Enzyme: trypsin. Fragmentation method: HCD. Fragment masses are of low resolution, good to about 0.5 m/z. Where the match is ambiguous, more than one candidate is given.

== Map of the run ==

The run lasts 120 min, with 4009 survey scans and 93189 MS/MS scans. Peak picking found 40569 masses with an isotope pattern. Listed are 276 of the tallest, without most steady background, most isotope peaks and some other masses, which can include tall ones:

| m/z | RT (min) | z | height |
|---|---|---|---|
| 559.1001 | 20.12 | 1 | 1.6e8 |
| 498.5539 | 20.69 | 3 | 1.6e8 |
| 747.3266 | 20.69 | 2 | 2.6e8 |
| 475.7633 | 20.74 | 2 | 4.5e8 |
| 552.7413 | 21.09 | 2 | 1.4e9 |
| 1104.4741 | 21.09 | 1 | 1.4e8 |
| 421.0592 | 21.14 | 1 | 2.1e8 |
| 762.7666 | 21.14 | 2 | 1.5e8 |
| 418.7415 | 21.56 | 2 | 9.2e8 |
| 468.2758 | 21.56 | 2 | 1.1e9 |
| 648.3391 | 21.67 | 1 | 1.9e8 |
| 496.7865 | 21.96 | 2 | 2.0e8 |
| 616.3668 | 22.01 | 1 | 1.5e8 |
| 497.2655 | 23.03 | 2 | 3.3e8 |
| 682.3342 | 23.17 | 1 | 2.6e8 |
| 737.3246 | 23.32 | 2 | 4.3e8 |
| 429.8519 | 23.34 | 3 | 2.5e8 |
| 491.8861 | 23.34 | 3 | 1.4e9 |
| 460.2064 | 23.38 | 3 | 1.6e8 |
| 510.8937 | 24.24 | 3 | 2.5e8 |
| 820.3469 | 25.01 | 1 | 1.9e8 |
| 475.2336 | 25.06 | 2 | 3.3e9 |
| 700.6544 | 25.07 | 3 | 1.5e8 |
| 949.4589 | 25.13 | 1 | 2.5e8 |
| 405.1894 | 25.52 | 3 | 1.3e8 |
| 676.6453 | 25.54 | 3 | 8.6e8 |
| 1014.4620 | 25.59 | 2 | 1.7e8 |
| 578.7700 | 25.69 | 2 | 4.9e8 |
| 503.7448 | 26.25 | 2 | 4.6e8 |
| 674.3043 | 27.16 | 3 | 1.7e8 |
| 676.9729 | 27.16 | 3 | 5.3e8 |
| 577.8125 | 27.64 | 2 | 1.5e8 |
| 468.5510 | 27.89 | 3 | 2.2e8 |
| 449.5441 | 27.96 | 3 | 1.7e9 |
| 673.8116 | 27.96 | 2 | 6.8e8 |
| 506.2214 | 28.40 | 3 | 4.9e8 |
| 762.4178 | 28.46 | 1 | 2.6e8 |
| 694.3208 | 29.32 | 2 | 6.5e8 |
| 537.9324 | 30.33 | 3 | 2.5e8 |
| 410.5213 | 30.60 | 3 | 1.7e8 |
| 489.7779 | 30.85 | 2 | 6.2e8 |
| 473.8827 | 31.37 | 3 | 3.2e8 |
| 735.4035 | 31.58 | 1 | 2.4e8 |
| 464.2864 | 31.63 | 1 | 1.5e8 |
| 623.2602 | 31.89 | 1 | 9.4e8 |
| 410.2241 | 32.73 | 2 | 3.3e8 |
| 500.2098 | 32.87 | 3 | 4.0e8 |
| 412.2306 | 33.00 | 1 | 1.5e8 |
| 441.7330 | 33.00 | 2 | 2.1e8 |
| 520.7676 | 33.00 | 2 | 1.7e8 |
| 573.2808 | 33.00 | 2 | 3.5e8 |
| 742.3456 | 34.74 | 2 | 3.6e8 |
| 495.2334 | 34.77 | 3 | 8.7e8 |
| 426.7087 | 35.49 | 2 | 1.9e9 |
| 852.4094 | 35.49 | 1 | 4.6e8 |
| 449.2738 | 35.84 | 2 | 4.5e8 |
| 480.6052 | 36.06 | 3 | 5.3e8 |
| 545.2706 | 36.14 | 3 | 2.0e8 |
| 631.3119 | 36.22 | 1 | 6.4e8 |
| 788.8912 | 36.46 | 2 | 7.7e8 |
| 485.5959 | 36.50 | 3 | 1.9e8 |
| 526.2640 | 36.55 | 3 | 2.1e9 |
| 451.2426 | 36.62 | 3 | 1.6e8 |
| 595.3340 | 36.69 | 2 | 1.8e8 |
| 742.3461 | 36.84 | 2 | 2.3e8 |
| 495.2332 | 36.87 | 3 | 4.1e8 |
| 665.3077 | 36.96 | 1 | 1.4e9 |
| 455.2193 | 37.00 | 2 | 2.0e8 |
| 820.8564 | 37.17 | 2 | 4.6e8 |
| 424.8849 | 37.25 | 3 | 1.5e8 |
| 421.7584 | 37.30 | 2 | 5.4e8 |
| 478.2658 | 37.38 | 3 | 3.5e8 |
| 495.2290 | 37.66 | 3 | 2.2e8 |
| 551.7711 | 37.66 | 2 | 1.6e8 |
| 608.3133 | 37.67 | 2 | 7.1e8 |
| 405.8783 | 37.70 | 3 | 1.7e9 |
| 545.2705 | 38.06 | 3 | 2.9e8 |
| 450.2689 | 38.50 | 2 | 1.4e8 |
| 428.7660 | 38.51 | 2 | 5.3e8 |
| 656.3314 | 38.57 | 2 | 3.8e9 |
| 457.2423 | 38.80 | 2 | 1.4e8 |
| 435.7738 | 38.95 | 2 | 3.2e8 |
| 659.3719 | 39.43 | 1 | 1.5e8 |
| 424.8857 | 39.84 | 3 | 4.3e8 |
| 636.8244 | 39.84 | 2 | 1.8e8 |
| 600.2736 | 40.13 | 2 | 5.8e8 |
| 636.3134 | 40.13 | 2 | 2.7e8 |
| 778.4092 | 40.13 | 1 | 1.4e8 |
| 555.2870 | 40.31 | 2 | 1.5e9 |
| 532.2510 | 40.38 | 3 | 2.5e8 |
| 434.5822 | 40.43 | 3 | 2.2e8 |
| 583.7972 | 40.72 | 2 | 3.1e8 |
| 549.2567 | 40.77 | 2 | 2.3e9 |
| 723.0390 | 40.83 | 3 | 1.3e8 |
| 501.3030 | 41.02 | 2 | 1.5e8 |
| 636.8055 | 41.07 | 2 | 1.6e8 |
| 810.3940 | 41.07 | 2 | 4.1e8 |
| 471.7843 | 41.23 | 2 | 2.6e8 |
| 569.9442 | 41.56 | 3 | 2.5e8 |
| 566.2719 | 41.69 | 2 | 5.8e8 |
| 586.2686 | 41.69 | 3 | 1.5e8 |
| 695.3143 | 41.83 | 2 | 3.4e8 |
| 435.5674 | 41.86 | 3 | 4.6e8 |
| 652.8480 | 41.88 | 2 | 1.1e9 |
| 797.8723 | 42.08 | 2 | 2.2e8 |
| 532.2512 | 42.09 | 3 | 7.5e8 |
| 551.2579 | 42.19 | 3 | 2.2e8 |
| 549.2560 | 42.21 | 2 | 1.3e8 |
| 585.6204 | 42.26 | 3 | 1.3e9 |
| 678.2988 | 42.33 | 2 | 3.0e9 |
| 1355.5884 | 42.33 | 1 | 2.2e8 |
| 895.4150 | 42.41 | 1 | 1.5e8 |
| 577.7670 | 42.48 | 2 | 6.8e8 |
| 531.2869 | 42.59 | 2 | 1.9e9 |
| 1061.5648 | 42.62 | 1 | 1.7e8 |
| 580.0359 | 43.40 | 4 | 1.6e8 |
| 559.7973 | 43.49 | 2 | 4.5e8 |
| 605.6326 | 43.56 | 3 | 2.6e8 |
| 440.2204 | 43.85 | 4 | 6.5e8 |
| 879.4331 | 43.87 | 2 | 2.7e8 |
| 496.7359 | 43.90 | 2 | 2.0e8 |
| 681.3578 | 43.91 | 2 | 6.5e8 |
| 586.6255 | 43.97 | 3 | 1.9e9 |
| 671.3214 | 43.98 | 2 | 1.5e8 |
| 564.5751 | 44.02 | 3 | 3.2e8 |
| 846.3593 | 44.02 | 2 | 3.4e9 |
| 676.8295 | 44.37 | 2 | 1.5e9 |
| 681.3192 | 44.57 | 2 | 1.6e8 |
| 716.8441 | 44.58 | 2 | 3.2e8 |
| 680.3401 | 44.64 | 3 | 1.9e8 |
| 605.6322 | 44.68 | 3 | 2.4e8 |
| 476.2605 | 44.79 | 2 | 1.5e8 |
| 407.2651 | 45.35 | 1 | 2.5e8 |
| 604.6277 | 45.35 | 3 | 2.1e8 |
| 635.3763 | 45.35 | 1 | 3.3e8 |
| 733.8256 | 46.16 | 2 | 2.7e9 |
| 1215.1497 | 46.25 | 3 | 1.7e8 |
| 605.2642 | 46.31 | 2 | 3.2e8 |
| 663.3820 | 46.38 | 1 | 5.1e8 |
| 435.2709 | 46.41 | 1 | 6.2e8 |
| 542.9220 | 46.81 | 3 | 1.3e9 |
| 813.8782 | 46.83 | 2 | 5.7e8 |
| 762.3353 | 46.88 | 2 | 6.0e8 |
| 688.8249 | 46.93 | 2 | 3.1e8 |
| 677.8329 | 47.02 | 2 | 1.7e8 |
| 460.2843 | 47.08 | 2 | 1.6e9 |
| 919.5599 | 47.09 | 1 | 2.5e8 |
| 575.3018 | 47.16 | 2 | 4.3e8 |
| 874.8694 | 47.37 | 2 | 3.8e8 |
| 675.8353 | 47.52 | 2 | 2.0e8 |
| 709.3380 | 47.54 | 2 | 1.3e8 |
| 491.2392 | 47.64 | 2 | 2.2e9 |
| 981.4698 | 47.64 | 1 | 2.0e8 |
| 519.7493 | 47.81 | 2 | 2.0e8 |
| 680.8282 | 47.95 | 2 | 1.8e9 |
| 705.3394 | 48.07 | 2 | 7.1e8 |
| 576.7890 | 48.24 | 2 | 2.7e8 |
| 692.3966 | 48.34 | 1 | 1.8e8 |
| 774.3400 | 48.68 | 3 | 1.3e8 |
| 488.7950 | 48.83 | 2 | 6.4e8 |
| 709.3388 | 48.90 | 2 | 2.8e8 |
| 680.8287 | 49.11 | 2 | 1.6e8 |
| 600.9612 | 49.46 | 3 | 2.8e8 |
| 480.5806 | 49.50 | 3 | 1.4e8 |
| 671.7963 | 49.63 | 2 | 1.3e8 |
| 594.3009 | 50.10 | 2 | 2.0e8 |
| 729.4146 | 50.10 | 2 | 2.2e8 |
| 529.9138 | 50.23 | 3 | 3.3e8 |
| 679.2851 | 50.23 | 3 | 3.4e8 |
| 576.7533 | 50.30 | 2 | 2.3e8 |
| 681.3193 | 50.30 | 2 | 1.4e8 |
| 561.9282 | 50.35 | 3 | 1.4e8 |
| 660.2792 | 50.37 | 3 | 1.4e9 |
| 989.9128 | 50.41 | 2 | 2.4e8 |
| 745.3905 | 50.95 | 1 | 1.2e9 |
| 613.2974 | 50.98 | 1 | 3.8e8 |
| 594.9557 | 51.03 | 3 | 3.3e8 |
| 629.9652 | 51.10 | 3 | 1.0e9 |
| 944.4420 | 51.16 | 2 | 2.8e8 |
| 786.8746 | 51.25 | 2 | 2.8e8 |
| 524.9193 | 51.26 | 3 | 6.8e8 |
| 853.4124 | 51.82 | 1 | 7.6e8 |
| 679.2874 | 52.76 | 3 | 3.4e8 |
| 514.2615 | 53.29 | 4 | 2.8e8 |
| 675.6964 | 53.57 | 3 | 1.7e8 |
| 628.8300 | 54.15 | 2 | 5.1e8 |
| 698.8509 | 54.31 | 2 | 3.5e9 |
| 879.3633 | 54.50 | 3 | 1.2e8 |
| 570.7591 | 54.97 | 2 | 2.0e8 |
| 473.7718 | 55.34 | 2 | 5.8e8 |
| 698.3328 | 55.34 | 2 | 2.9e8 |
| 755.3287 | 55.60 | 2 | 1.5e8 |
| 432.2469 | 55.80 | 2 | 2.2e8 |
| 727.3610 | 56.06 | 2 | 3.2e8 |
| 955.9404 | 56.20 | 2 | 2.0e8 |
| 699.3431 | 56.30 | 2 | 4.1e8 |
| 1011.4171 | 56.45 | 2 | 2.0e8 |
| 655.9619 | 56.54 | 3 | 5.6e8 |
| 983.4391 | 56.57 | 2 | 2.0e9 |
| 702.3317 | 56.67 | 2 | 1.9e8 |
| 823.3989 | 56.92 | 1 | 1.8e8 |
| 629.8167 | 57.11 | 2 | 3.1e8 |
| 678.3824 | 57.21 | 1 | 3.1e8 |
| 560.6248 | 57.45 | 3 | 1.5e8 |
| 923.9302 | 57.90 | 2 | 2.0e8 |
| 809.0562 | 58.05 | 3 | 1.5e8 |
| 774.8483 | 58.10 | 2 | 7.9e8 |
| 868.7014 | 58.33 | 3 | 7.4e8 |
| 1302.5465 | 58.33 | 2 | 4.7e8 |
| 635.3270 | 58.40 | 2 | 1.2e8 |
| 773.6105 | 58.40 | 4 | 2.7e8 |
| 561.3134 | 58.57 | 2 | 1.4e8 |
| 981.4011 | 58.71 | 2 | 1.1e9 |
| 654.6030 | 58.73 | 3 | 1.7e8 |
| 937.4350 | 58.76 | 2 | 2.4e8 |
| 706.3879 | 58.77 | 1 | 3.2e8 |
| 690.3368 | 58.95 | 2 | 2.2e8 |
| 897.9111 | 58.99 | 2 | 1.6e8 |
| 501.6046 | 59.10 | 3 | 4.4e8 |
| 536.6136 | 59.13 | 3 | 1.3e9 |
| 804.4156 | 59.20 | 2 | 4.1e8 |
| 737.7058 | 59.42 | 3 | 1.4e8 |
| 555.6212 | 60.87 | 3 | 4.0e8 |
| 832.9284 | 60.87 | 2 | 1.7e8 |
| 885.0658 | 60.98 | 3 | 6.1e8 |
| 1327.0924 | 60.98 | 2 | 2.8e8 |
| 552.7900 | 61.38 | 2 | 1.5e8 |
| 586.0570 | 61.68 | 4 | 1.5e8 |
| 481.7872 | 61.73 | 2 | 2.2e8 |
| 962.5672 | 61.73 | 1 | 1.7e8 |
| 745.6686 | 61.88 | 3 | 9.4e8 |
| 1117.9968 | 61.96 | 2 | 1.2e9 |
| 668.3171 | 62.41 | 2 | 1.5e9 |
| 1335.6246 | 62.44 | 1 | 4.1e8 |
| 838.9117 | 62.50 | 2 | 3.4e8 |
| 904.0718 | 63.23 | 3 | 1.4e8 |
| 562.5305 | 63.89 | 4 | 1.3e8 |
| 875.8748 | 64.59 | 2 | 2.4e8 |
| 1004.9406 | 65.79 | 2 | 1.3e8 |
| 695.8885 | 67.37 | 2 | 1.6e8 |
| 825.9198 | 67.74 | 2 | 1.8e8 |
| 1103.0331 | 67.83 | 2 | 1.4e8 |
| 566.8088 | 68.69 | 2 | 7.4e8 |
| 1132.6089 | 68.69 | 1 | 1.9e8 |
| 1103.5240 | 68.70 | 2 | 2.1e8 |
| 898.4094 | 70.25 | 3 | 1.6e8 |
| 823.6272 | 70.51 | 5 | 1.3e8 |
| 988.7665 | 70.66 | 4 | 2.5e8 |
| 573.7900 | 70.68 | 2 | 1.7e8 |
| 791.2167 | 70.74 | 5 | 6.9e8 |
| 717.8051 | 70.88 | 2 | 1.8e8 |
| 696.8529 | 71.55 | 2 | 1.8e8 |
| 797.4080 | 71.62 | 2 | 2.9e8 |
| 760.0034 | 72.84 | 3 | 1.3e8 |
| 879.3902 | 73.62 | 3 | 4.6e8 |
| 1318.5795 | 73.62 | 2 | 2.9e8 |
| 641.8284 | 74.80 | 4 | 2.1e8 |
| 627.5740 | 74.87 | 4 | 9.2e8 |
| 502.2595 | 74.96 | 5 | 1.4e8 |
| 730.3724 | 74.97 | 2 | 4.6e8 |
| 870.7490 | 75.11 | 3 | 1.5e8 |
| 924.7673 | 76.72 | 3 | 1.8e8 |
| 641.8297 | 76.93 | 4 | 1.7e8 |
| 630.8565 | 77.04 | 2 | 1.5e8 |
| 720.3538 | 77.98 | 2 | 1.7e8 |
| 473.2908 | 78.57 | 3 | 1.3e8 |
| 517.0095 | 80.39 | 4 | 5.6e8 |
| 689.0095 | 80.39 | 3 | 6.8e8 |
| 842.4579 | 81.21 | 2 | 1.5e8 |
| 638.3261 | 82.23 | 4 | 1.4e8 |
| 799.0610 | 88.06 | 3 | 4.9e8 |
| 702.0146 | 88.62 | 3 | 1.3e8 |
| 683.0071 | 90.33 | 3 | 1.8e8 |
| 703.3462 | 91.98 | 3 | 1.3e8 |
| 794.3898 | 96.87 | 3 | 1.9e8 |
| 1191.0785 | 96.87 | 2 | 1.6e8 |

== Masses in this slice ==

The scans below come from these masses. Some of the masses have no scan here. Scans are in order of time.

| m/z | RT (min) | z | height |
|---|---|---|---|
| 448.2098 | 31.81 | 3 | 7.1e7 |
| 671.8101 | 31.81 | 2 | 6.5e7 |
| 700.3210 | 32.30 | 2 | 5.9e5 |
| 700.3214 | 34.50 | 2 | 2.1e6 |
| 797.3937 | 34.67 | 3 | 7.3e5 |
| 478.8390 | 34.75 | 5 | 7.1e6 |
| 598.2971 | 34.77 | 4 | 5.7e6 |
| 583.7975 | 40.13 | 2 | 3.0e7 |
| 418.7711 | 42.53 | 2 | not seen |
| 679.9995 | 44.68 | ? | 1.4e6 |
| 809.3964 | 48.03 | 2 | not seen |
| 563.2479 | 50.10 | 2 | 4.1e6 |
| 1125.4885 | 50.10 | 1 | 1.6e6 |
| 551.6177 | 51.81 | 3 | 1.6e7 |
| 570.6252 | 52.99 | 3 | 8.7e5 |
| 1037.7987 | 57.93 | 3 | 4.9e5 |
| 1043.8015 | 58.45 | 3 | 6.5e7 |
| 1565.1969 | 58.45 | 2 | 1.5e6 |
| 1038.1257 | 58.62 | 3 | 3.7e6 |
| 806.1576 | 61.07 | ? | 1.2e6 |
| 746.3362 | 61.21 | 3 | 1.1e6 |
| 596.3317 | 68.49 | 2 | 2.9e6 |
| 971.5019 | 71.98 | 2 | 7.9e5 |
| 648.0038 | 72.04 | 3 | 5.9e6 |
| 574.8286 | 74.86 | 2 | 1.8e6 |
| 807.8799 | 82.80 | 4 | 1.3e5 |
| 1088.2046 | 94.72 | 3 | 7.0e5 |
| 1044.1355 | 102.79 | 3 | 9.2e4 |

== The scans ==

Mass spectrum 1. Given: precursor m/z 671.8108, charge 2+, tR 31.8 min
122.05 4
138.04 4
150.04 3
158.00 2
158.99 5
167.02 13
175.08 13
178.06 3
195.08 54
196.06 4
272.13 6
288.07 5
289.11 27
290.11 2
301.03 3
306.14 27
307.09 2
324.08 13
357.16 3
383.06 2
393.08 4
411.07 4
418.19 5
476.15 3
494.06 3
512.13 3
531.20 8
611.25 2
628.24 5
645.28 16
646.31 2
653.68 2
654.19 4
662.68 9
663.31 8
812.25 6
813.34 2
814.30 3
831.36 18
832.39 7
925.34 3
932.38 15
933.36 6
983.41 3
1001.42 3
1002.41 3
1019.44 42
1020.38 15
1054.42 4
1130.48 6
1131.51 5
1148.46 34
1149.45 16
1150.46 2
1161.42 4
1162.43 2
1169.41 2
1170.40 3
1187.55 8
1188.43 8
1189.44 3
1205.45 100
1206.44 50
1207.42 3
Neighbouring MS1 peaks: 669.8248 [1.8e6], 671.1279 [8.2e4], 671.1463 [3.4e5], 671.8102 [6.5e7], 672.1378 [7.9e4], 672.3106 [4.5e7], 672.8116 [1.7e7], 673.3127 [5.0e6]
Peak assignments: 158.00 = y1-NH3; 158.99 = imm W; 167.02 = a2; 175.08 = y1; 178.06 = b2-NH3; 195.08 = b2; 272.13 = y2-NH3; 289.11 = y2; 306.14 = b3-H2O; 324.08 = b3; 383.06 = a4; 393.08 = b4-H2O; 411.07 = b4; 418.19 = y3; 494.06 = b5-H2O; 512.13 = b5; 531.20 = y4; 628.24 = y5-NH3; 645.28 = y5; 646.31 = y5 isotope; 662.68 = p-H2O^2; 812.25 = b7; 814.30 = y6-NH3; 831.36 = y6; 832.39 = y6 isotope; 925.34 = b8; 932.38 = y7; 933.36 = y7 isotope; 1001.42 = y8-H2O; 1019.44 = y8; 1020.38 = y8 isotope; 1054.42 = b9; 1130.48 = y9-H2O; 1148.46 = y9; 1149.45 = y9 isotope; 1187.55 = y10-H2O; 1205.45 = y10; 1206.44 = y10 isotope
Interpretation: HGESTWNLENR, 0.99

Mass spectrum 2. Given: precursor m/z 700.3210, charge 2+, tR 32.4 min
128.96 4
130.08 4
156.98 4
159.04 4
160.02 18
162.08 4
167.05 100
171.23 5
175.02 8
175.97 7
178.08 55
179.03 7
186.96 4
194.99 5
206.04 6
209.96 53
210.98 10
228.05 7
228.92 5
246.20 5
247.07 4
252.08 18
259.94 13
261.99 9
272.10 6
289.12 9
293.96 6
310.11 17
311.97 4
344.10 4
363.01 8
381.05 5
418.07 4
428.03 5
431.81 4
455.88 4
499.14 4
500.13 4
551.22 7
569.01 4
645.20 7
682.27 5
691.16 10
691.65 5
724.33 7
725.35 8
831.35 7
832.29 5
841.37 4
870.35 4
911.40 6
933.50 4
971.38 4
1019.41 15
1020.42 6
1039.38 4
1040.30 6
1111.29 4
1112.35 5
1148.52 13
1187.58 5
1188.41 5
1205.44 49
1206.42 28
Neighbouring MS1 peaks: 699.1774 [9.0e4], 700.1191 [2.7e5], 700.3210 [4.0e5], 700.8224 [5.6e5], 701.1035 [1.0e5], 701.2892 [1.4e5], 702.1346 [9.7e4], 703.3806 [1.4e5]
Compared with scan 1, the neutral mass is about 57.02 Da heavier. The peaks in common include that scan's y1, y2, y3, y5, y6, y8, y9 and y10. Shifted by that mass: scan 1's b2 to 252.08, b3 to 381.05, b9 to 1111.29.
Peak assignments: 156.98 = y1-H2O; 159.04 = imm W; 167.05 = a1; 175.02 = y1; 252.08 = b2; 272.10 = y2-NH3; 289.12 = y2; 363.01 = b3-H2O; 381.05 = b3; 418.07 = y3; 551.22 = b5-H2O; 645.20 = y5; 691.16 = p-H2O^2; 831.35 = y6; 1019.41 = y8; 1020.42 = y8 isotope; 1111.29 = b9; 1148.52 = y9; 1187.58 = y10-H2O; 1188.41 = y10-NH3; 1205.44 = y10; 1206.42 = y10 isotope
Interpretation: H[Carbamidomethyl]GESTWNLENR, 0.80; alternatively [Carbamidomethyl]-HGESTWNLENR, 0.10

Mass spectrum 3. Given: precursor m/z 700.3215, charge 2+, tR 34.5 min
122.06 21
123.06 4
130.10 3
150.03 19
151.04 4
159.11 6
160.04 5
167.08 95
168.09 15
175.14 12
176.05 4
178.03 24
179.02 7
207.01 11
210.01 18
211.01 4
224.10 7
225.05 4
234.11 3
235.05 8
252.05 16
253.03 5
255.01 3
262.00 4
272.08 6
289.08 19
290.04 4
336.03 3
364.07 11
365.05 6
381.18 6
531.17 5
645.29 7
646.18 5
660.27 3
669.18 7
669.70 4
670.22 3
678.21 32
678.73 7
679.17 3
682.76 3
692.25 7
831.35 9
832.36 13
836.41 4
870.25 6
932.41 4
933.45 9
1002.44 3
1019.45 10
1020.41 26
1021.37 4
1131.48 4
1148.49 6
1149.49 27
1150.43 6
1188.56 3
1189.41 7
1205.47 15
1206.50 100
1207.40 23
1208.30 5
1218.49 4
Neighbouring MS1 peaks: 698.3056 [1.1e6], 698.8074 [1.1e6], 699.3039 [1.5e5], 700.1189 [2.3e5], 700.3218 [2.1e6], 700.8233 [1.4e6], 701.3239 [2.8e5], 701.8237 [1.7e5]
Peak assignments: 159.11 = imm W; 167.08 = a1; 175.14 = y1; 224.10 = a2; 234.11 = b2-H2O; 235.05 = b2-NH3; 252.05 = b2; 272.08 = y2-NH3; 289.08 = y2; 364.07 = b3-NH3; 381.18 = b3; 531.17 = y4; 645.29 = y5; 831.35 = y6; 932.41 = y7; 1002.44 = y8-NH3; 1019.45 = y8; 1131.48 = y9-NH3; 1148.49 = y9; 1188.56 = y10-NH3; 1205.47 = y10
Interpretation: H[Carbamidomethyl]GESTWNLENR, 0.45; alternatively [Carbamidomethyl]-HGESTWNLENR, 0.40

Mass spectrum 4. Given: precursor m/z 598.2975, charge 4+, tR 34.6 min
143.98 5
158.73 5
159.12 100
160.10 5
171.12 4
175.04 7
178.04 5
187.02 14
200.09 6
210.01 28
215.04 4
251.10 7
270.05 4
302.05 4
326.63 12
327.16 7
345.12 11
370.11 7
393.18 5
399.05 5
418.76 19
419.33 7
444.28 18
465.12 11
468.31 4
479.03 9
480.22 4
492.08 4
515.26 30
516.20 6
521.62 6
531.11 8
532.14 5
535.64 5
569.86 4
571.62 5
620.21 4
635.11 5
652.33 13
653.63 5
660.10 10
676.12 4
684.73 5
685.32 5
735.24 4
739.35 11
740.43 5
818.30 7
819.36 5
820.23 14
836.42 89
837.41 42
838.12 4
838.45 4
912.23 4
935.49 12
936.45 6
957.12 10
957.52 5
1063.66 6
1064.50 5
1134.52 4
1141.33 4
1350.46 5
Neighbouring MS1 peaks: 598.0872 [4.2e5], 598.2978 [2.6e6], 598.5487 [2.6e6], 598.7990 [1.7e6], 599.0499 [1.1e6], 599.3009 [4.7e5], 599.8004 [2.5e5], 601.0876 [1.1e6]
Peak assignments: 159.12 = a2; 175.04 = y1; 187.02 = b2; 302.05 = b3; 326.63 = y6^2; 345.12 = y3; 370.11 = y7^2; 399.05 = b4-H2O; 418.76 = y8^2; 444.28 = y4; 468.31 = y9^2; 515.26 = y5; 516.20 = y5 isotope; 652.33 = y6; 739.35 = y7; 740.43 = y7 isotope; 836.42 = y8; 935.49 = y9; 936.45 = y9 isotope; 1063.66 = y10; 1064.50 = y10 isotope; 1134.52 = y11
Interpretation: SVDDYHEC[Carbamidomethyl]HLAKVPSHAVVAR, 0.99

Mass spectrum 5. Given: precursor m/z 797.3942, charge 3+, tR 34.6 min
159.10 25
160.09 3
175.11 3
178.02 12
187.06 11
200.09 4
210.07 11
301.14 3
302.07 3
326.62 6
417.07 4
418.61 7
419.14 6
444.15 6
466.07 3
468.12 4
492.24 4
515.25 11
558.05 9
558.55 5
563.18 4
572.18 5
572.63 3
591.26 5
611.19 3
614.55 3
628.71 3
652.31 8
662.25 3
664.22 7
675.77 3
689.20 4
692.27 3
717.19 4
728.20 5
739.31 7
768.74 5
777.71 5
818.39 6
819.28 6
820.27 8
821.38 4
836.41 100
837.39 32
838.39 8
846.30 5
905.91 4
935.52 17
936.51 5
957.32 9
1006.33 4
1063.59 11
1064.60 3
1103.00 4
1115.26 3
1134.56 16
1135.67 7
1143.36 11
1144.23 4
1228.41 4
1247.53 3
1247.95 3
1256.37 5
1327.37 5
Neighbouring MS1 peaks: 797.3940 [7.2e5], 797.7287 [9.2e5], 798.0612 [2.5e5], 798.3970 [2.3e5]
The same neutral mass as scan 4, in a different charge state and at about the same time. The peaks in common include that scan's y5, y6, y6^2, y7, y8, y9, y10 and y11.
Peak assignments: 159.10 = a2; 175.11 = y1; 187.06 = b2; 302.07 = b3; 326.62 = y6^2; 417.07 = b4; 444.15 = y4; 515.25 = y5; 572.18 = b9^2; 628.71 = b10^2; 652.31 = y6; 664.22 = b11^2; 689.20 = a6; 717.19 = b6; 728.20 = b12^2; 739.31 = y7; 777.71 = b13^2; 836.41 = y8; 846.30 = b7; 905.91 = y16^2; 935.52 = y9; 936.51 = y9 isotope; 1006.33 = b8; 1063.59 = y10; 1064.60 = y10 isotope; 1134.56 = y11; 1135.67 = y11 isotope; 1143.36 = b9; 1144.23 = b9 isotope; 1256.37 = b10; 1327.37 = b11
Interpretation: SVDDYHEC[Carbamidomethyl]HLAKVPSHAVVAR, 0.99

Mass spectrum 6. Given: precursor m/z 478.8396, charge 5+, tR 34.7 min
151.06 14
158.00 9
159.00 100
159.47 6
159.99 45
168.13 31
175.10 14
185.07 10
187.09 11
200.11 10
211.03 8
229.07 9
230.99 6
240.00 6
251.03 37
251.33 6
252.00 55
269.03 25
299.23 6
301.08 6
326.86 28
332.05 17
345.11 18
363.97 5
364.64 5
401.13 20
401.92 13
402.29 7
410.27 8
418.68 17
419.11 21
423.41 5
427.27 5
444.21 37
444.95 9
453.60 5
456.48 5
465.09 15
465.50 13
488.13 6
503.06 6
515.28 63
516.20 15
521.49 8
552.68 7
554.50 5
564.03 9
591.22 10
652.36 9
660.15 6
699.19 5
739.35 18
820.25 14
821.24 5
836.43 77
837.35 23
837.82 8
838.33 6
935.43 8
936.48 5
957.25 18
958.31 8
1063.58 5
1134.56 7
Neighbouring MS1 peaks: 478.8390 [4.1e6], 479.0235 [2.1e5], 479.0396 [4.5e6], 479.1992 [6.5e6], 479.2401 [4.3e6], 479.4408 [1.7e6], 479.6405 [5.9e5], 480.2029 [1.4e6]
Same neutral mass as scan 4, in a different charge state and at about the same time. Recurring here: that scan's y6, y6^2, y7, y8, y8^2, y9, y10 and y11.
Peak assignments: 158.00 = y1-NH3; 159.00 = a2; 175.10 = y1; 187.09 = b2; 229.07 = y2-NH3; 326.86 = y6^2; 345.11 = y3; 418.68 = y8^2; 427.27 = y4-NH3; 444.21 = y4; 515.28 = y5; 516.20 = y5 isotope; 652.36 = y6; 699.19 = b6-H2O; 739.35 = y7; 836.43 = y8; 935.43 = y9; 936.48 = y9 isotope; 1063.58 = y10; 1134.56 = y11
Interpretation: SVDDYHEC[Carbamidomethyl]HLAKVPSHAVVAR, 0.99

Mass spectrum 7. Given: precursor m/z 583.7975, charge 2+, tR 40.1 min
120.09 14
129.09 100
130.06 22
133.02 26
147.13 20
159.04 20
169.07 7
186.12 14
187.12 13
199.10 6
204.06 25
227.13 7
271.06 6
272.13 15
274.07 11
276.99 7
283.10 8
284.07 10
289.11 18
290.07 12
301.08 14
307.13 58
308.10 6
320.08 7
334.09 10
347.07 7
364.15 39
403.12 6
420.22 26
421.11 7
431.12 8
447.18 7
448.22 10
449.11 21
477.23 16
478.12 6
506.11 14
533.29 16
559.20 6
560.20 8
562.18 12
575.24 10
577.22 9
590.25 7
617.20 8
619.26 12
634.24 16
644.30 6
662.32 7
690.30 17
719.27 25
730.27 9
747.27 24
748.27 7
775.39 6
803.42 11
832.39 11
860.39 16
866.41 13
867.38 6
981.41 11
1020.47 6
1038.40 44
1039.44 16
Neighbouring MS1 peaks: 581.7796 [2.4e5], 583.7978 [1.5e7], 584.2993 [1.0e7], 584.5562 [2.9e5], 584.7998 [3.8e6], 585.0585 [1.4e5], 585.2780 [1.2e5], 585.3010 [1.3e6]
Peak assignments: 120.09 = imm F; 129.09 = y1-H2O; 147.13 = y1; 169.07 = b2-NH3; 186.12 = b2; 283.10 = b3-H2O; 284.07 = b3-NH3; 289.11 = y2-H2O; 301.08 = b3; 307.13 = y2; 403.12 = y3-NH3; 420.22 = y3; 421.11 = y3 isotope; 431.12 = b4-NH3; 448.22 = b4; 533.29 = y4; 617.20 = b5-NH3; 634.24 = b5; 719.27 = y5; 730.27 = b6-NH3; 747.27 = b6; 748.27 = b6 isotope; 832.39 = a7; 860.39 = b7; 866.41 = y6; 867.38 = y6 isotope; 981.41 = y7; 1038.40 = y8; 1039.44 = y8 isotope
Interpretation: KGDFE[Carbamidomethyl]LLC[Carbamidomethyl]K, 0.70

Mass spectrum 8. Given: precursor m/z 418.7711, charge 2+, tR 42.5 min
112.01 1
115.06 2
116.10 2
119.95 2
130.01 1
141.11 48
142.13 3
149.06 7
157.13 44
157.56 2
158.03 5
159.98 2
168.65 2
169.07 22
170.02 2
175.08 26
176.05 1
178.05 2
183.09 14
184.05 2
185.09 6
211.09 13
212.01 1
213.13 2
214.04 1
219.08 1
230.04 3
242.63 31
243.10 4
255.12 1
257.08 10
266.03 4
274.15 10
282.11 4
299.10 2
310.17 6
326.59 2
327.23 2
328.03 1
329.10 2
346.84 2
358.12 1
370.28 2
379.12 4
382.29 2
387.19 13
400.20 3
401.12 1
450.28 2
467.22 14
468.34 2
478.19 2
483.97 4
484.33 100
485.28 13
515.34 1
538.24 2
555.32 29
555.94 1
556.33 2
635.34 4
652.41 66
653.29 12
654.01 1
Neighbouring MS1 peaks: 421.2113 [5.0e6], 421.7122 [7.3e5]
Peak assignments: 157.13 = a2; 175.08 = y1; 185.09 = b2; 242.63 = y4^2; 257.08 = y2-NH3; 274.15 = y2; 282.11 = b3; 387.19 = y3; 450.28 = b5; 467.22 = y4-NH3; 468.34 = y4-NH3 isotope; 484.33 = y4; 485.28 = y4 isotope; 538.24 = y5-NH3; 555.32 = y5; 635.34 = y6-NH3; 652.41 = y6; 653.29 = y6 isotope
Interpretation: ALPAPIVR, 0.99

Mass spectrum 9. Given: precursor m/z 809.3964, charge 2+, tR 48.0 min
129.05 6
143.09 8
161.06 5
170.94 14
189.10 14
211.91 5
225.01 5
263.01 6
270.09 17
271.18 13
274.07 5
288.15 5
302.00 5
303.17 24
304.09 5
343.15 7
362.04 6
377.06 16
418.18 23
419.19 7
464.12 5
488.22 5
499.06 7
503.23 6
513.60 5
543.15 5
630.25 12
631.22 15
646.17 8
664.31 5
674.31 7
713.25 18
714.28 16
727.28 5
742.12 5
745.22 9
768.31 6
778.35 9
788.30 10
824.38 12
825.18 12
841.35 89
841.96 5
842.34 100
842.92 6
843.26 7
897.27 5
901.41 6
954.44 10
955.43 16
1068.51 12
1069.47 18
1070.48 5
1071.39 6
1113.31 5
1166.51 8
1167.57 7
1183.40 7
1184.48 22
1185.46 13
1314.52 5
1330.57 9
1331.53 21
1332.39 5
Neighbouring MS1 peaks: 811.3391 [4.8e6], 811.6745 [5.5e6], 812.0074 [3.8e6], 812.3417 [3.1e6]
Peak assignments: 129.05 = y1-H2O; 161.06 = a2; 170.94 = b2-H2O; 189.10 = b2; 270.09 = b3-H2O; 288.15 = b3; 303.17 = y2; 418.18 = y3; 419.19 = y3 isotope; 630.25 = y5; 646.17 = b6-H2O; 664.31 = b6; 727.28 = y6-NH3; 824.38 = y7-NH3; 841.35 = y7; 954.44 = y8; 1068.51 = y9; 1166.51 = y10-NH3; 1167.57 = y10-NH3 isotope; 1330.57 = y11
Interpretation: STVFDNLPNPDDRK, 0.99

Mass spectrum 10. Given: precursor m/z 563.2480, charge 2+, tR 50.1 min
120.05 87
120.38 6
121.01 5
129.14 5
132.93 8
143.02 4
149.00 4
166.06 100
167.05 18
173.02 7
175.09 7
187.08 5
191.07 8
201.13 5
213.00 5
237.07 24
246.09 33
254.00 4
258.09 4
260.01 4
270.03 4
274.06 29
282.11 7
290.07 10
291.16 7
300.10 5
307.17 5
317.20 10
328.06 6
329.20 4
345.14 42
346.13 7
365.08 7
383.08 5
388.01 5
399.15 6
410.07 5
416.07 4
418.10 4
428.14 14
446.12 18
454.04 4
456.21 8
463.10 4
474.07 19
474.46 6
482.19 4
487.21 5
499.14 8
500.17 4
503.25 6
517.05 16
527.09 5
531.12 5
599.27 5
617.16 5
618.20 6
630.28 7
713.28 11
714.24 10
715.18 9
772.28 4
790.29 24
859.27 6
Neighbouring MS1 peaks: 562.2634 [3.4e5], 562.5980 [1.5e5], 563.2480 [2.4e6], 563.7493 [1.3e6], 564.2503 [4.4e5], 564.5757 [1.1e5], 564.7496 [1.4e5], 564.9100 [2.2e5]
Peak assignments: 120.05 = imm F; 132.93 = a1; 166.06 = y1; 237.07 = y2; 246.09 = a2; 274.06 = b2; 317.20 = a3; 345.14 = b3; 446.12 = a4; 456.21 = b4-H2O; 474.07 = b4; 503.25 = a5; 531.12 = b5; 618.20 = b6; 772.28 = b8-H2O; 790.29 = b8
Interpretation: C[Carbamidomethyl]LAEGSGDVAF, 0.99

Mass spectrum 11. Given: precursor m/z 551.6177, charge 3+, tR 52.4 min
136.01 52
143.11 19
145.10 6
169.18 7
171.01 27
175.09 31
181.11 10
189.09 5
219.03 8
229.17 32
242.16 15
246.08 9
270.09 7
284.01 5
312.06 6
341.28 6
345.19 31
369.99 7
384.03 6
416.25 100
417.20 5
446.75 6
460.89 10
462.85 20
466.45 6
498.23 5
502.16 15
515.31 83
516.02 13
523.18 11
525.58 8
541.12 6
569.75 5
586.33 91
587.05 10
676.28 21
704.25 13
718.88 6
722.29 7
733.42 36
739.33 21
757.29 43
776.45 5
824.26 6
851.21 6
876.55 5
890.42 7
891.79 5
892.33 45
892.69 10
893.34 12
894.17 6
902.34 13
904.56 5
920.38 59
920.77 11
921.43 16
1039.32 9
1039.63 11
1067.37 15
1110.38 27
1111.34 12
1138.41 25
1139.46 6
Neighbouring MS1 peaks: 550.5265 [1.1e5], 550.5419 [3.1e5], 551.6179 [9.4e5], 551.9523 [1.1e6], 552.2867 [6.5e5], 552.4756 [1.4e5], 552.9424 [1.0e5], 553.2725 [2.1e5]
Peak assignments: 136.01 = imm Y; 175.09 = y1; 189.09 = a2; 246.08 = y2; 345.19 = y3; 416.25 = y4; 417.20 = y4 isotope; 460.89 = b8^2; 498.23 = y5-NH3; 502.16 = b4; 515.31 = y5; 569.75 = b10^2; 586.33 = y6; 704.25 = b13^2; 718.88 = y13^2; 733.42 = y7; 739.33 = b7-H2O; 757.29 = b7; 776.45 = y14^2; 902.34 = b8-H2O; 920.38 = b8; 1067.37 = b9; 1138.41 = b10; 1139.46 = b10 isotope
Interpretation: TDERPASYFAVAVAR, 0.99

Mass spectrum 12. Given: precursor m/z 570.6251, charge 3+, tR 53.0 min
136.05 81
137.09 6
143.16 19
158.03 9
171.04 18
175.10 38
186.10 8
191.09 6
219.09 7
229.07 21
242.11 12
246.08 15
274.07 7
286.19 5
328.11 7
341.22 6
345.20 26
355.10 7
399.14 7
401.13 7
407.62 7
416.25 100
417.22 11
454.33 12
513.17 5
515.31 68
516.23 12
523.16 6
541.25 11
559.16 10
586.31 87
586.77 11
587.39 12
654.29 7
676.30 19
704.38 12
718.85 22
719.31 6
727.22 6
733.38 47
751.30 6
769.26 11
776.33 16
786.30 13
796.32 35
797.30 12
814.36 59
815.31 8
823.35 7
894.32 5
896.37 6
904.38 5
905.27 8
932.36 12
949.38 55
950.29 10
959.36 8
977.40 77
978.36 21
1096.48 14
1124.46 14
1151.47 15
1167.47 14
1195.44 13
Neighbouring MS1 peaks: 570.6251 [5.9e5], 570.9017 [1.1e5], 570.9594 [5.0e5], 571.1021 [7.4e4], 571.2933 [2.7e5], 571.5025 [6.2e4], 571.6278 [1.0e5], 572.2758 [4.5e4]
Relative to scan 11, the neutral mass is about 57.02 Da heavier. Shared peaks include scan 11's y2, y3, y4, y5, y6, y7, y13^2 and y14^2. Moved by the same mass: scan 11's b4 to 559.16, b7 to 814.36, b8 to 977.40, b9 to 1124.46, b10 to 1195.44.
Peak assignments: 136.05 = imm Y; 158.03 = y1-NH3; 175.10 = y1; 229.07 = y2-NH3; 246.08 = y2; 274.07 = b2; 328.11 = y3-NH3; 345.20 = y3; 407.62 = b7^2; 416.25 = y4; 417.22 = y4 isotope; 515.31 = y5; 516.23 = y5 isotope; 541.25 = b4-H2O; 559.16 = b4; 586.31 = y6; 654.29 = y12^2; 718.85 = y13^2; 727.22 = b6; 733.38 = y7; 776.33 = y14^2; 796.32 = b7-H2O; 797.30 = b7-H2O isotope; 814.36 = b7; 815.31 = b7 isotope; 896.37 = y8; 959.36 = b8-H2O; 977.40 = b8; 978.36 = b8 isotope; 1124.46 = b9; 1151.47 = y11; 1195.44 = b10
Interpretation: [Carbamidomethyl]-TDERPASYFAVAVAR, 0.80; alternatively TD[Carbamidomethyl]ERPASYFAVAVAR, 0.05

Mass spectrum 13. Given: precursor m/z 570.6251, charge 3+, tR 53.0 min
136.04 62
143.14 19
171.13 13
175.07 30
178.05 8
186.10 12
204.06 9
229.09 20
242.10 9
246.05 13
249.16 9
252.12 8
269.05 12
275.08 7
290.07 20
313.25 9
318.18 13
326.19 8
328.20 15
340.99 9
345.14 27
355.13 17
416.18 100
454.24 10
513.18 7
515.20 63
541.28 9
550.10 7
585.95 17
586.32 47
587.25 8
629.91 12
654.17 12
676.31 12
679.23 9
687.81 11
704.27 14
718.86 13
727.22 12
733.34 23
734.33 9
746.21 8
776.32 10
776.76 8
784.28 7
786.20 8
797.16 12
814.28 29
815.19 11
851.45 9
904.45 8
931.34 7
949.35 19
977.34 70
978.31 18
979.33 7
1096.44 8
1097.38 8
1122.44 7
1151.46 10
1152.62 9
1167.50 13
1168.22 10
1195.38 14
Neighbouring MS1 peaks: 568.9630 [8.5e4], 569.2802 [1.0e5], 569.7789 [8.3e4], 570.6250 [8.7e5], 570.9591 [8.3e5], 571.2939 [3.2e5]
Compared with scan 11, the neutral mass is about 57.02 Da heavier. Recurring here: that scan's y2, y3, y4, y5, y6, y7, y13^2 and y14^2. Moved by the same mass: scan 11's b7 to 814.28, b8 to 977.34, b10 to 1195.38.
Peak assignments: 136.04 = imm Y; 175.07 = y1; 229.09 = y2-NH3; 246.05 = y2; 345.14 = y3; 416.18 = y4; 515.20 = y5; 586.32 = y6; 587.25 = y6 isotope; 654.17 = y12^2; 718.86 = y13^2; 727.22 = b6; 733.34 = y7; 734.33 = y7 isotope; 776.32 = y14^2; 814.28 = b7; 815.19 = b7 isotope; 977.34 = b8; 978.31 = b8 isotope; 1096.44 = a9; 1151.46 = y11; 1152.62 = y11 isotope; 1195.38 = b10
Interpretation: [Carbamidomethyl]-TDERPASYFAVAVAR, 0.80; alternatively TD[Carbamidomethyl]ERPASYFAVAVAR, 0.05

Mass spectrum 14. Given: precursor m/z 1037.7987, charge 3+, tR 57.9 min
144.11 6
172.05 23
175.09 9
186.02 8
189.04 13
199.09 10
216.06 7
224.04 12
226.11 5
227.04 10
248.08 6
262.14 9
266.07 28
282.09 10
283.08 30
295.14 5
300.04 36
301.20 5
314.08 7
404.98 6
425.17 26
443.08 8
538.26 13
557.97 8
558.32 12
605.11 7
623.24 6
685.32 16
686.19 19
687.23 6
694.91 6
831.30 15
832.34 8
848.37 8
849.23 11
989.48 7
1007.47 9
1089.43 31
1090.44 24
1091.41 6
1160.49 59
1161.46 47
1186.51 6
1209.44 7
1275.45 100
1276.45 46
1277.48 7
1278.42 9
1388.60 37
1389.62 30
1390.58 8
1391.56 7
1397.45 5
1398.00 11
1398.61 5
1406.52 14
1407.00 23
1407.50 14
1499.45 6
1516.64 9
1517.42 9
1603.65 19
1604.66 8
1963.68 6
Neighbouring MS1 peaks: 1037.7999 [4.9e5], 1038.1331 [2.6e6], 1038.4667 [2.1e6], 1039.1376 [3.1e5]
Peak assignments: 144.11 = a2; 172.05 = b2; 175.09 = y1; 199.09 = b4^2; 262.14 = y2; 282.09 = b3-H2O; 283.08 = b3-NH3; 300.04 = b3; 425.17 = y3; 538.26 = y4; 685.32 = y5; 694.91 = y12^2; 831.30 = y6-NH3; 832.34 = y6-NH3 isotope; 848.37 = y6; 1089.43 = y9; 1090.44 = y9 isotope; 1160.49 = y10; 1161.46 = y10 isotope; 1275.45 = y11; 1276.45 = y11 isotope; 1278.42 = b24-H2O^2 or a12; 1388.60 = y12; 1389.62 = y12 isotope; 1398.00 = y25-NH3^2 or y25-H2O^2; 1407.00 = y25^2; 1407.50 = b13; 1516.64 = y13; 1603.65 = y14; 1604.66 = y14 isotope
Interpretation: NGQPESEDKYGTTTSQLDAD[Dehydrated]GSYFLYSR, 0.70; alternatively NGQPESEDKYGTTTSQLDADGS[Dehydrated]YFLYSR, 0.15

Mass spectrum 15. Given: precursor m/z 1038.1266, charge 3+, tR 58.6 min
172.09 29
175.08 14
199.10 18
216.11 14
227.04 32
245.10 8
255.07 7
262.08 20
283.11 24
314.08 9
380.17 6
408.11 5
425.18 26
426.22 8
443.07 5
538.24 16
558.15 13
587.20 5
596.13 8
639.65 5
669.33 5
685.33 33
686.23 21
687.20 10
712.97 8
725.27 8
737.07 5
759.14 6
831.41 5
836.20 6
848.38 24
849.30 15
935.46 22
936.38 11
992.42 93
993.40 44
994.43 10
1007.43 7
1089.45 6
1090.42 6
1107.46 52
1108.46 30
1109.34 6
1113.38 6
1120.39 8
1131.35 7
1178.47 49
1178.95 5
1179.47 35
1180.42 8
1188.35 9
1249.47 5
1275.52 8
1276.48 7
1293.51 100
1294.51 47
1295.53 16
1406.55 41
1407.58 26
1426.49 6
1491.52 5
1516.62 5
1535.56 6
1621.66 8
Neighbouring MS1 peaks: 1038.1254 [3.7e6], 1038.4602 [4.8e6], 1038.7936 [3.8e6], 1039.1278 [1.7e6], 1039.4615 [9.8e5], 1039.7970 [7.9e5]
Peak assignments: none made
Interpretation: unknown

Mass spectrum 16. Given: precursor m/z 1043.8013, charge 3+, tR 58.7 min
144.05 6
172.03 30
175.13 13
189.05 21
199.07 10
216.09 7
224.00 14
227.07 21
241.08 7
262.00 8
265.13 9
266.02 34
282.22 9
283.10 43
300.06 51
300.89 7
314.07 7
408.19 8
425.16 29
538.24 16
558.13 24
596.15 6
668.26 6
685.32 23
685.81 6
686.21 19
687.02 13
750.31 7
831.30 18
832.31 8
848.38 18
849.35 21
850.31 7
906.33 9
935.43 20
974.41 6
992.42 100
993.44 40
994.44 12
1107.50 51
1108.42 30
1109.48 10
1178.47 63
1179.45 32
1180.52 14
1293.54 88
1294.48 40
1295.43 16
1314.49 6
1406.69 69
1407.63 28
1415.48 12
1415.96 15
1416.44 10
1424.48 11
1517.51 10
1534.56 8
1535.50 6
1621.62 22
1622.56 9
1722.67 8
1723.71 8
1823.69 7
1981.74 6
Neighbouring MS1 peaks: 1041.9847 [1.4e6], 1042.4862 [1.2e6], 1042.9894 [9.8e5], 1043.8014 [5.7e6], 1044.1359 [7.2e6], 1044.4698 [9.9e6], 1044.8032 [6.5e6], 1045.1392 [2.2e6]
Peak assignments: 144.05 = a2; 172.03 = b2; 175.13 = y1; 199.07 = b4^2; 262.00 = y2; 283.10 = b3-NH3; 300.06 = b3; 408.19 = y3-NH3; 425.16 = y3; 538.24 = y4; 596.15 = b6-NH3; 668.26 = y5-NH3; 685.32 = y5; 831.30 = y6-NH3; 832.31 = y6-NH3 isotope; 848.38 = y6; 935.43 = y7; 974.41 = y8-H2O; 992.42 = y8; 993.44 = y8 isotope; 1107.50 = y9; 1108.42 = y9 isotope; 1178.47 = y10; 1179.45 = y10 isotope; 1293.54 = y11; 1294.48 = y11 isotope; 1406.69 = y12; 1415.96 = y25^2; 1534.56 = y13; 1535.50 = y13 isotope; 1621.62 = y14; 1622.56 = y14 isotope; 1722.67 = y15; 1723.71 = b16; 1823.69 = y16; 1981.74 = y18
Interpretation: NGQPESEDKYGTTTSQLDADGSYFLYSR, 0.99

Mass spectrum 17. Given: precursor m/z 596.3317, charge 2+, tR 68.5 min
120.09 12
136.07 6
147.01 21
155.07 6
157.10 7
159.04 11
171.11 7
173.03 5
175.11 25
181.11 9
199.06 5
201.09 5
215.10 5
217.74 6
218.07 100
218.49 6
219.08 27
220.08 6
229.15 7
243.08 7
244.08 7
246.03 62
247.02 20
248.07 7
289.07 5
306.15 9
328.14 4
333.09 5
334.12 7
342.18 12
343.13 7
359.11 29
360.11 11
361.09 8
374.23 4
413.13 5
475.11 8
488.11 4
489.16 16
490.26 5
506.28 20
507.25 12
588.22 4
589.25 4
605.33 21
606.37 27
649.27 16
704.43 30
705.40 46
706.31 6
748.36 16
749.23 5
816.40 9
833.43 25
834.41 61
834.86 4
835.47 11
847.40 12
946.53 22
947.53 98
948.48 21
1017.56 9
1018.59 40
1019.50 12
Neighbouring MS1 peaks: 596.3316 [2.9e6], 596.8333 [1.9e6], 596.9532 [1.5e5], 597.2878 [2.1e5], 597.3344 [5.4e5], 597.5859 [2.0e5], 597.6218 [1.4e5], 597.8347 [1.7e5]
Peak assignments: 120.09 = imm F; 147.01 = a1; 157.10 = y1-H2O; 175.11 = y1 or b1; 218.07 = a2; 229.15 = y2-NH3; 246.03 = b2 or y2; 342.18 = y3-NH3; 359.11 = b3 or y3; 488.11 = b4; 489.16 = y4-NH3; 490.26 = y4-NH3 isotope; 506.28 = y4; 605.33 = y5; 704.43 = y6; 816.40 = y7-NH3; 833.43 = y7 or b7; 946.53 = y8; 1017.56 = y9
Interpretation: [Carbamyl]-MALEVVFLAR, 0.85

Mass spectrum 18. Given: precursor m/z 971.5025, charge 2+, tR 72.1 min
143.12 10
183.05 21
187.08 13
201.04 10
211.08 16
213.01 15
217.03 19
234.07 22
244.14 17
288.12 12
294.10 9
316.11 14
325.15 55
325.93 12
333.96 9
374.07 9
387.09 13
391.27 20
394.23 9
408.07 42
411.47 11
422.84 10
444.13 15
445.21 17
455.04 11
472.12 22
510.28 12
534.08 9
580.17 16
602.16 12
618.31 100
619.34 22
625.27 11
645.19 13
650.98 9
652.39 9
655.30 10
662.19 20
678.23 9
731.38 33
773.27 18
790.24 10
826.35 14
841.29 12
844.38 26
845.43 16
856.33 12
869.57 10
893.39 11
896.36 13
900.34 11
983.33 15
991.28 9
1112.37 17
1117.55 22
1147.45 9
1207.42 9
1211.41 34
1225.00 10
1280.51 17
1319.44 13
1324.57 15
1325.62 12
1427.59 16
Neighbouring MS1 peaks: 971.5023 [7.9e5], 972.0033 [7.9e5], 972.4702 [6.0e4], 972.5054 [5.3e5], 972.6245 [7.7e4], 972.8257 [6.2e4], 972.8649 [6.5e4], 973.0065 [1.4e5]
Peak assignments: 244.14 = b2; 294.10 = y2; 408.07 = y3; 444.13 = b4; 618.31 = y5; 619.34 = y5 isotope; 645.19 = b6-NH3; 662.19 = b6; 731.38 = y6; 896.36 = b8; 983.33 = b9; 1112.37 = b10; 1117.55 = y10; 1211.41 = b11; 1280.51 = y11; 1324.57 = b12; 1325.62 = b12 isotope; 1427.59 = y12
Interpretation: KDAEAFYASEVLPINFK, 0.99

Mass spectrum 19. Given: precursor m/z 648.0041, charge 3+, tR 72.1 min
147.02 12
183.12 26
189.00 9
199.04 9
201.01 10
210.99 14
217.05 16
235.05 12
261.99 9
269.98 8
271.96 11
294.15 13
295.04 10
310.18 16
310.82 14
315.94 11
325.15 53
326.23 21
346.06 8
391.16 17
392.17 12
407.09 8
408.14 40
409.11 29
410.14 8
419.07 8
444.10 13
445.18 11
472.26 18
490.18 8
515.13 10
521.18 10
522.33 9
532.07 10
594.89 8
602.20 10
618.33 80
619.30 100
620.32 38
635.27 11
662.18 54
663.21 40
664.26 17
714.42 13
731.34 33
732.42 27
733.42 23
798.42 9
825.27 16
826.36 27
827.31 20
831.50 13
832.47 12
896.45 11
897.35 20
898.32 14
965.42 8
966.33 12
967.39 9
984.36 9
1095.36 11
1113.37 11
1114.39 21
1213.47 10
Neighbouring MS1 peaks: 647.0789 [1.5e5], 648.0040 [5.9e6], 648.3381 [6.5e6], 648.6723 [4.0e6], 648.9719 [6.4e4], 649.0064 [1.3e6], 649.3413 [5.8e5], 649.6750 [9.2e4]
Same neutral mass as scan 18, in a different charge state and at about the same time. Shared peaks include scan 18's b4, b6, b8, y2, y3, y5 and y6.
Peak assignments: 147.02 = y1; 294.15 = y2; 391.16 = y3-NH3; 408.14 = y3; 444.10 = b4; 515.13 = b5; 521.18 = y4; 618.33 = y5; 662.18 = b6; 714.42 = y12^2; 731.34 = y6; 825.27 = b7; 896.45 = b8
Interpretation: KDAEAFYASEVLPINFK, 0.99

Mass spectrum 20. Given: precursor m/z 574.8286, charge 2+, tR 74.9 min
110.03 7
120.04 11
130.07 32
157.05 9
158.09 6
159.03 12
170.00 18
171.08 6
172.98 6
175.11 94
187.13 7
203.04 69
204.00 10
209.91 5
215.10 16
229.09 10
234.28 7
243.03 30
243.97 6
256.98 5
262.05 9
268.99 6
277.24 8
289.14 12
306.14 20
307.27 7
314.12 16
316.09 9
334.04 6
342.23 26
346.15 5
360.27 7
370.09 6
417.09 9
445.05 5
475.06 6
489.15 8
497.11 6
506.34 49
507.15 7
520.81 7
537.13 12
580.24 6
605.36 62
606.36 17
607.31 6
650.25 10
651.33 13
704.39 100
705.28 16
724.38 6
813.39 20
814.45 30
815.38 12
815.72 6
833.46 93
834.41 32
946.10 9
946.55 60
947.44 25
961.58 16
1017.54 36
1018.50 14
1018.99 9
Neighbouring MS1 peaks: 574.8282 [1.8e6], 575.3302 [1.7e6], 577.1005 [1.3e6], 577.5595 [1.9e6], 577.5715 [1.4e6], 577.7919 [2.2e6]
Relative to scan 17, this peptide measures about 43.01 Da lighter. The peaks in common include that scan's y4, y5, y6, y8 and y9. Shifted by that mass: that scan's b4 to 445.05.
Peak assignments: 120.04 = imm F; 157.05 = y1-H2O; 175.11 = y1 or a2; 203.04 = b2; 229.09 = y2-NH3; 316.09 = b3; 342.23 = y3-NH3; 445.05 = b4; 506.34 = y4; 507.15 = y4 isotope; 605.36 = y5; 606.36 = y5 isotope; 704.39 = y6; 705.28 = y6 isotope; 833.46 = y7; 834.41 = y7 isotope; 946.55 = y8; 947.44 = y8 isotope; 1017.54 = y9; 1018.50 = y9 isotope
Interpretation: MALEVVFLAR, 0.99

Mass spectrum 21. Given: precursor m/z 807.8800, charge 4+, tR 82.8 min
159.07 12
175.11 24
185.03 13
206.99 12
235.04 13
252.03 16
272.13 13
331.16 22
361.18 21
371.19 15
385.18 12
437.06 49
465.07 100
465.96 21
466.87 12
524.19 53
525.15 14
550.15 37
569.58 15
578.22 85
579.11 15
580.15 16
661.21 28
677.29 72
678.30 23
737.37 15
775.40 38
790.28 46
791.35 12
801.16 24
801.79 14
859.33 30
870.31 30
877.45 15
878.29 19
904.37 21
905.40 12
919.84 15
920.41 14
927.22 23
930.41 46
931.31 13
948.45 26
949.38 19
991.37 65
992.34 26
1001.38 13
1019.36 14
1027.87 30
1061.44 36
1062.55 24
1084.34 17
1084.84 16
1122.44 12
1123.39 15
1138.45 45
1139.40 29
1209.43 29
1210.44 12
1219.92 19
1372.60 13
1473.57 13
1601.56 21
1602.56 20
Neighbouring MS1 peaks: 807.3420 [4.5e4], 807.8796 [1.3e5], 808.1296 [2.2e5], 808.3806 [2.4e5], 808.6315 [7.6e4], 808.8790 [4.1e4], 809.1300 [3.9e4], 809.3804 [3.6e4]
Peak assignments: 159.07 = imm W; 175.11 = y1; 331.16 = y4^2; 361.18 = y2; 437.06 = a4; 465.07 = b4; 465.96 = b4 isotope; 524.19 = y3; 525.15 = y3 isotope; 550.15 = a5; 578.22 = b5; 579.11 = b5 isotope; 661.21 = y4; 677.29 = b6; 678.30 = b6 isotope; 775.40 = y5; 790.28 = b7; 791.35 = b7 isotope; 859.33 = b8-H2O; 877.45 = b8; 878.29 = b17^2; 904.37 = y6; 905.40 = y6 isotope; 919.84 = b18-H2O^2; 927.22 = y15^2; 930.41 = b9-H2O; 931.31 = b9-H2O isotope; 948.45 = b9; 949.38 = b9 isotope; 991.37 = y7; 992.34 = y7 isotope; 1001.38 = b19-H2O^2; 1027.87 = y17^2; 1061.44 = b10; 1062.55 = b10 isotope; 1084.34 = y18^2; 1138.45 = y8; 1139.40 = y8 isotope; 1209.43 = y9; 1210.44 = y9 isotope; 1219.92 = y21^2; 1372.60 = y10; 1473.57 = y11; 1601.56 = y13; 1602.56 = y13 isotope
Interpretation: C[Pyro-carbamidomethyl]SPHLVLSALLSDNHGATYAFSENHYWR, 0.70

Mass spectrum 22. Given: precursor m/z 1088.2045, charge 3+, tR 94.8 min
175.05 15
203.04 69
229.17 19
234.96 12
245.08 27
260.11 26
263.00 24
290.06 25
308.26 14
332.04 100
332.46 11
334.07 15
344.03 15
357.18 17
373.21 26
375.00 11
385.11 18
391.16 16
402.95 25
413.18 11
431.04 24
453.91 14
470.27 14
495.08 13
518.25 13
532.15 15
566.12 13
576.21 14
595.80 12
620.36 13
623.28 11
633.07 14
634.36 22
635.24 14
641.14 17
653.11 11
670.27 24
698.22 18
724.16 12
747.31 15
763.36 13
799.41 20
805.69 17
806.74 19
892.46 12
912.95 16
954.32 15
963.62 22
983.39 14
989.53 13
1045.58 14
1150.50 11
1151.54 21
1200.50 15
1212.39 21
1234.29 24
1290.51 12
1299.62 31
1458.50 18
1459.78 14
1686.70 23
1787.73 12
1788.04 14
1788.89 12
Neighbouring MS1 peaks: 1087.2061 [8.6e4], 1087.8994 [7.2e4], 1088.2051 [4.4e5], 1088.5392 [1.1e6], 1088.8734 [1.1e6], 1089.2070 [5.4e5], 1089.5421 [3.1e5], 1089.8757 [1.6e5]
Peak assignments: 175.05 = a2; 203.04 = b2; 260.11 = y2; 332.04 = b3; 373.21 = y3; 413.18 = b4-H2O; 431.04 = b4; 576.21 = b5-H2O or y9^2; 634.36 = y5; 747.31 = y6; 1150.50 = b11-H2O; 1151.54 = y9; 1299.62 = y23^2; 1458.50 = y12; 1686.70 = y14; 1788.04 = y15; 1788.89 = y15 isotope
Interpretation: SDEVYALGAFDGLHTVEGSYYLQIC[Carbamidomethyl]TLLK, 0.90

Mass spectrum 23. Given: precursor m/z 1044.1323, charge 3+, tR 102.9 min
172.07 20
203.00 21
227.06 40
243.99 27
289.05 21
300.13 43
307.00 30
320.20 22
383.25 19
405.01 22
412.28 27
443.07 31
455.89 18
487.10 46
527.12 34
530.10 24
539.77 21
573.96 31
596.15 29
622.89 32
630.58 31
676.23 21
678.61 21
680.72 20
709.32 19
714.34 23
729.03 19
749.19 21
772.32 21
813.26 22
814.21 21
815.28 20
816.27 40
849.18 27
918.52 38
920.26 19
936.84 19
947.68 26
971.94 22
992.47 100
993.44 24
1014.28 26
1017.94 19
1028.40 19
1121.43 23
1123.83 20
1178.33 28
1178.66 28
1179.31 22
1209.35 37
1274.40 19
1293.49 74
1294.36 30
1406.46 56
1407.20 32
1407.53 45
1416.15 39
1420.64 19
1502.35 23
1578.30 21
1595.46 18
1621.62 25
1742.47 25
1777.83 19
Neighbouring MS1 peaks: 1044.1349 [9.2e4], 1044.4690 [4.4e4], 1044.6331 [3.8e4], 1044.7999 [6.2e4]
Peak assignments: 172.07 = b2; 243.99 = y2-H2O; 300.13 = b3; 596.15 = b6-NH3; 992.47 = y8; 993.44 = y8 isotope; 1178.66 = y10; 1293.49 = y11; 1294.36 = y11 isotope; 1406.46 = y12; 1416.15 = y25^2; 1595.46 = b15
Interpretation: NGQPESEDKYGTTTSQ[Deamidated]LDADGSYFLYSR, 0.50; alternatively NGQPESEDKYGTTTSQLDADGSYFLYSR picked at isotope +1, 0.15

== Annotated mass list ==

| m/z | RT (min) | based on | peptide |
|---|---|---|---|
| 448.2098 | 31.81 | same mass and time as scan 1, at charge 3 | HGESTWNLENR |
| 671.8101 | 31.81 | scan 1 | HGESTWNLENR |
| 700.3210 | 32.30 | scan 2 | H[Carbamidomethyl]GESTWNLENR (site uncertain) |
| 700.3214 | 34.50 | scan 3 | H[Carbamidomethyl]GESTWNLENR (site uncertain) |
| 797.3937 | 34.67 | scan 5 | SVDDYHEC[Carbamidomethyl]HLAKVPSHAVVAR |
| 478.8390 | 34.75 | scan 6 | SVDDYHEC[Carbamidomethyl]HLAKVPSHAVVAR |
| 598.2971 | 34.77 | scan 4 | SVDDYHEC[Carbamidomethyl]HLAKVPSHAVVAR |
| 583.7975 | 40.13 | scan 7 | KGDFE[Carbamidomethyl]LLC[Carbamidomethyl]K (uncertain) |
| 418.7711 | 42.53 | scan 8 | ALPAPIVR |
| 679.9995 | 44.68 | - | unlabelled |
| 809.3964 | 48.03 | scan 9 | STVFDNLPNPDDRK |
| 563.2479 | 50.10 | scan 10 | C[Carbamidomethyl]LAEGSGDVAF |
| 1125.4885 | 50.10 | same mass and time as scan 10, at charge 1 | C[Carbamidomethyl]LAEGSGDVAF |
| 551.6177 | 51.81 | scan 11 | TDERPASYFAVAVAR |
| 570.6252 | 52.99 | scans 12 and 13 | [Carbamidomethyl]-TDERPASYFAVAVAR (site uncertain) |
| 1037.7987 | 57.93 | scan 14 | NGQPESEDKYGTTTSQLDAD[Dehydrated]GSYFLYSR (site uncertain) |
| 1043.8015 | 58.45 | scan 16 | NGQPESEDKYGTTTSQLDADGSYFLYSR |
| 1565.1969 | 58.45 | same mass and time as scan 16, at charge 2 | NGQPESEDKYGTTTSQLDADGSYFLYSR |
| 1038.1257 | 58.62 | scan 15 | unlabelled |
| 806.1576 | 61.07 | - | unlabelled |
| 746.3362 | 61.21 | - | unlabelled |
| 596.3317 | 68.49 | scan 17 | [Carbamyl]-MALEVVFLAR |
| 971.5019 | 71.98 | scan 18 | KDAEAFYASEVLPINFK |
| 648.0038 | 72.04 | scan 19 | KDAEAFYASEVLPINFK |
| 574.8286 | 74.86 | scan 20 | MALEVVFLAR |
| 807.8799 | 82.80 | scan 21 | C[Pyro-carbamidomethyl]SPHLVLSALLSDNHGATYAFSENHYWR (uncertain) |
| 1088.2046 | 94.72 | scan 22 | SDEVYALGAFDGLHTVEGSYYLQIC[Carbamidomethyl]TLLK |
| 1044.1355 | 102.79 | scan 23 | NGQPESEDKYGTTTSQ[Deamidated]LDADGSYFLYSR (only a guess) |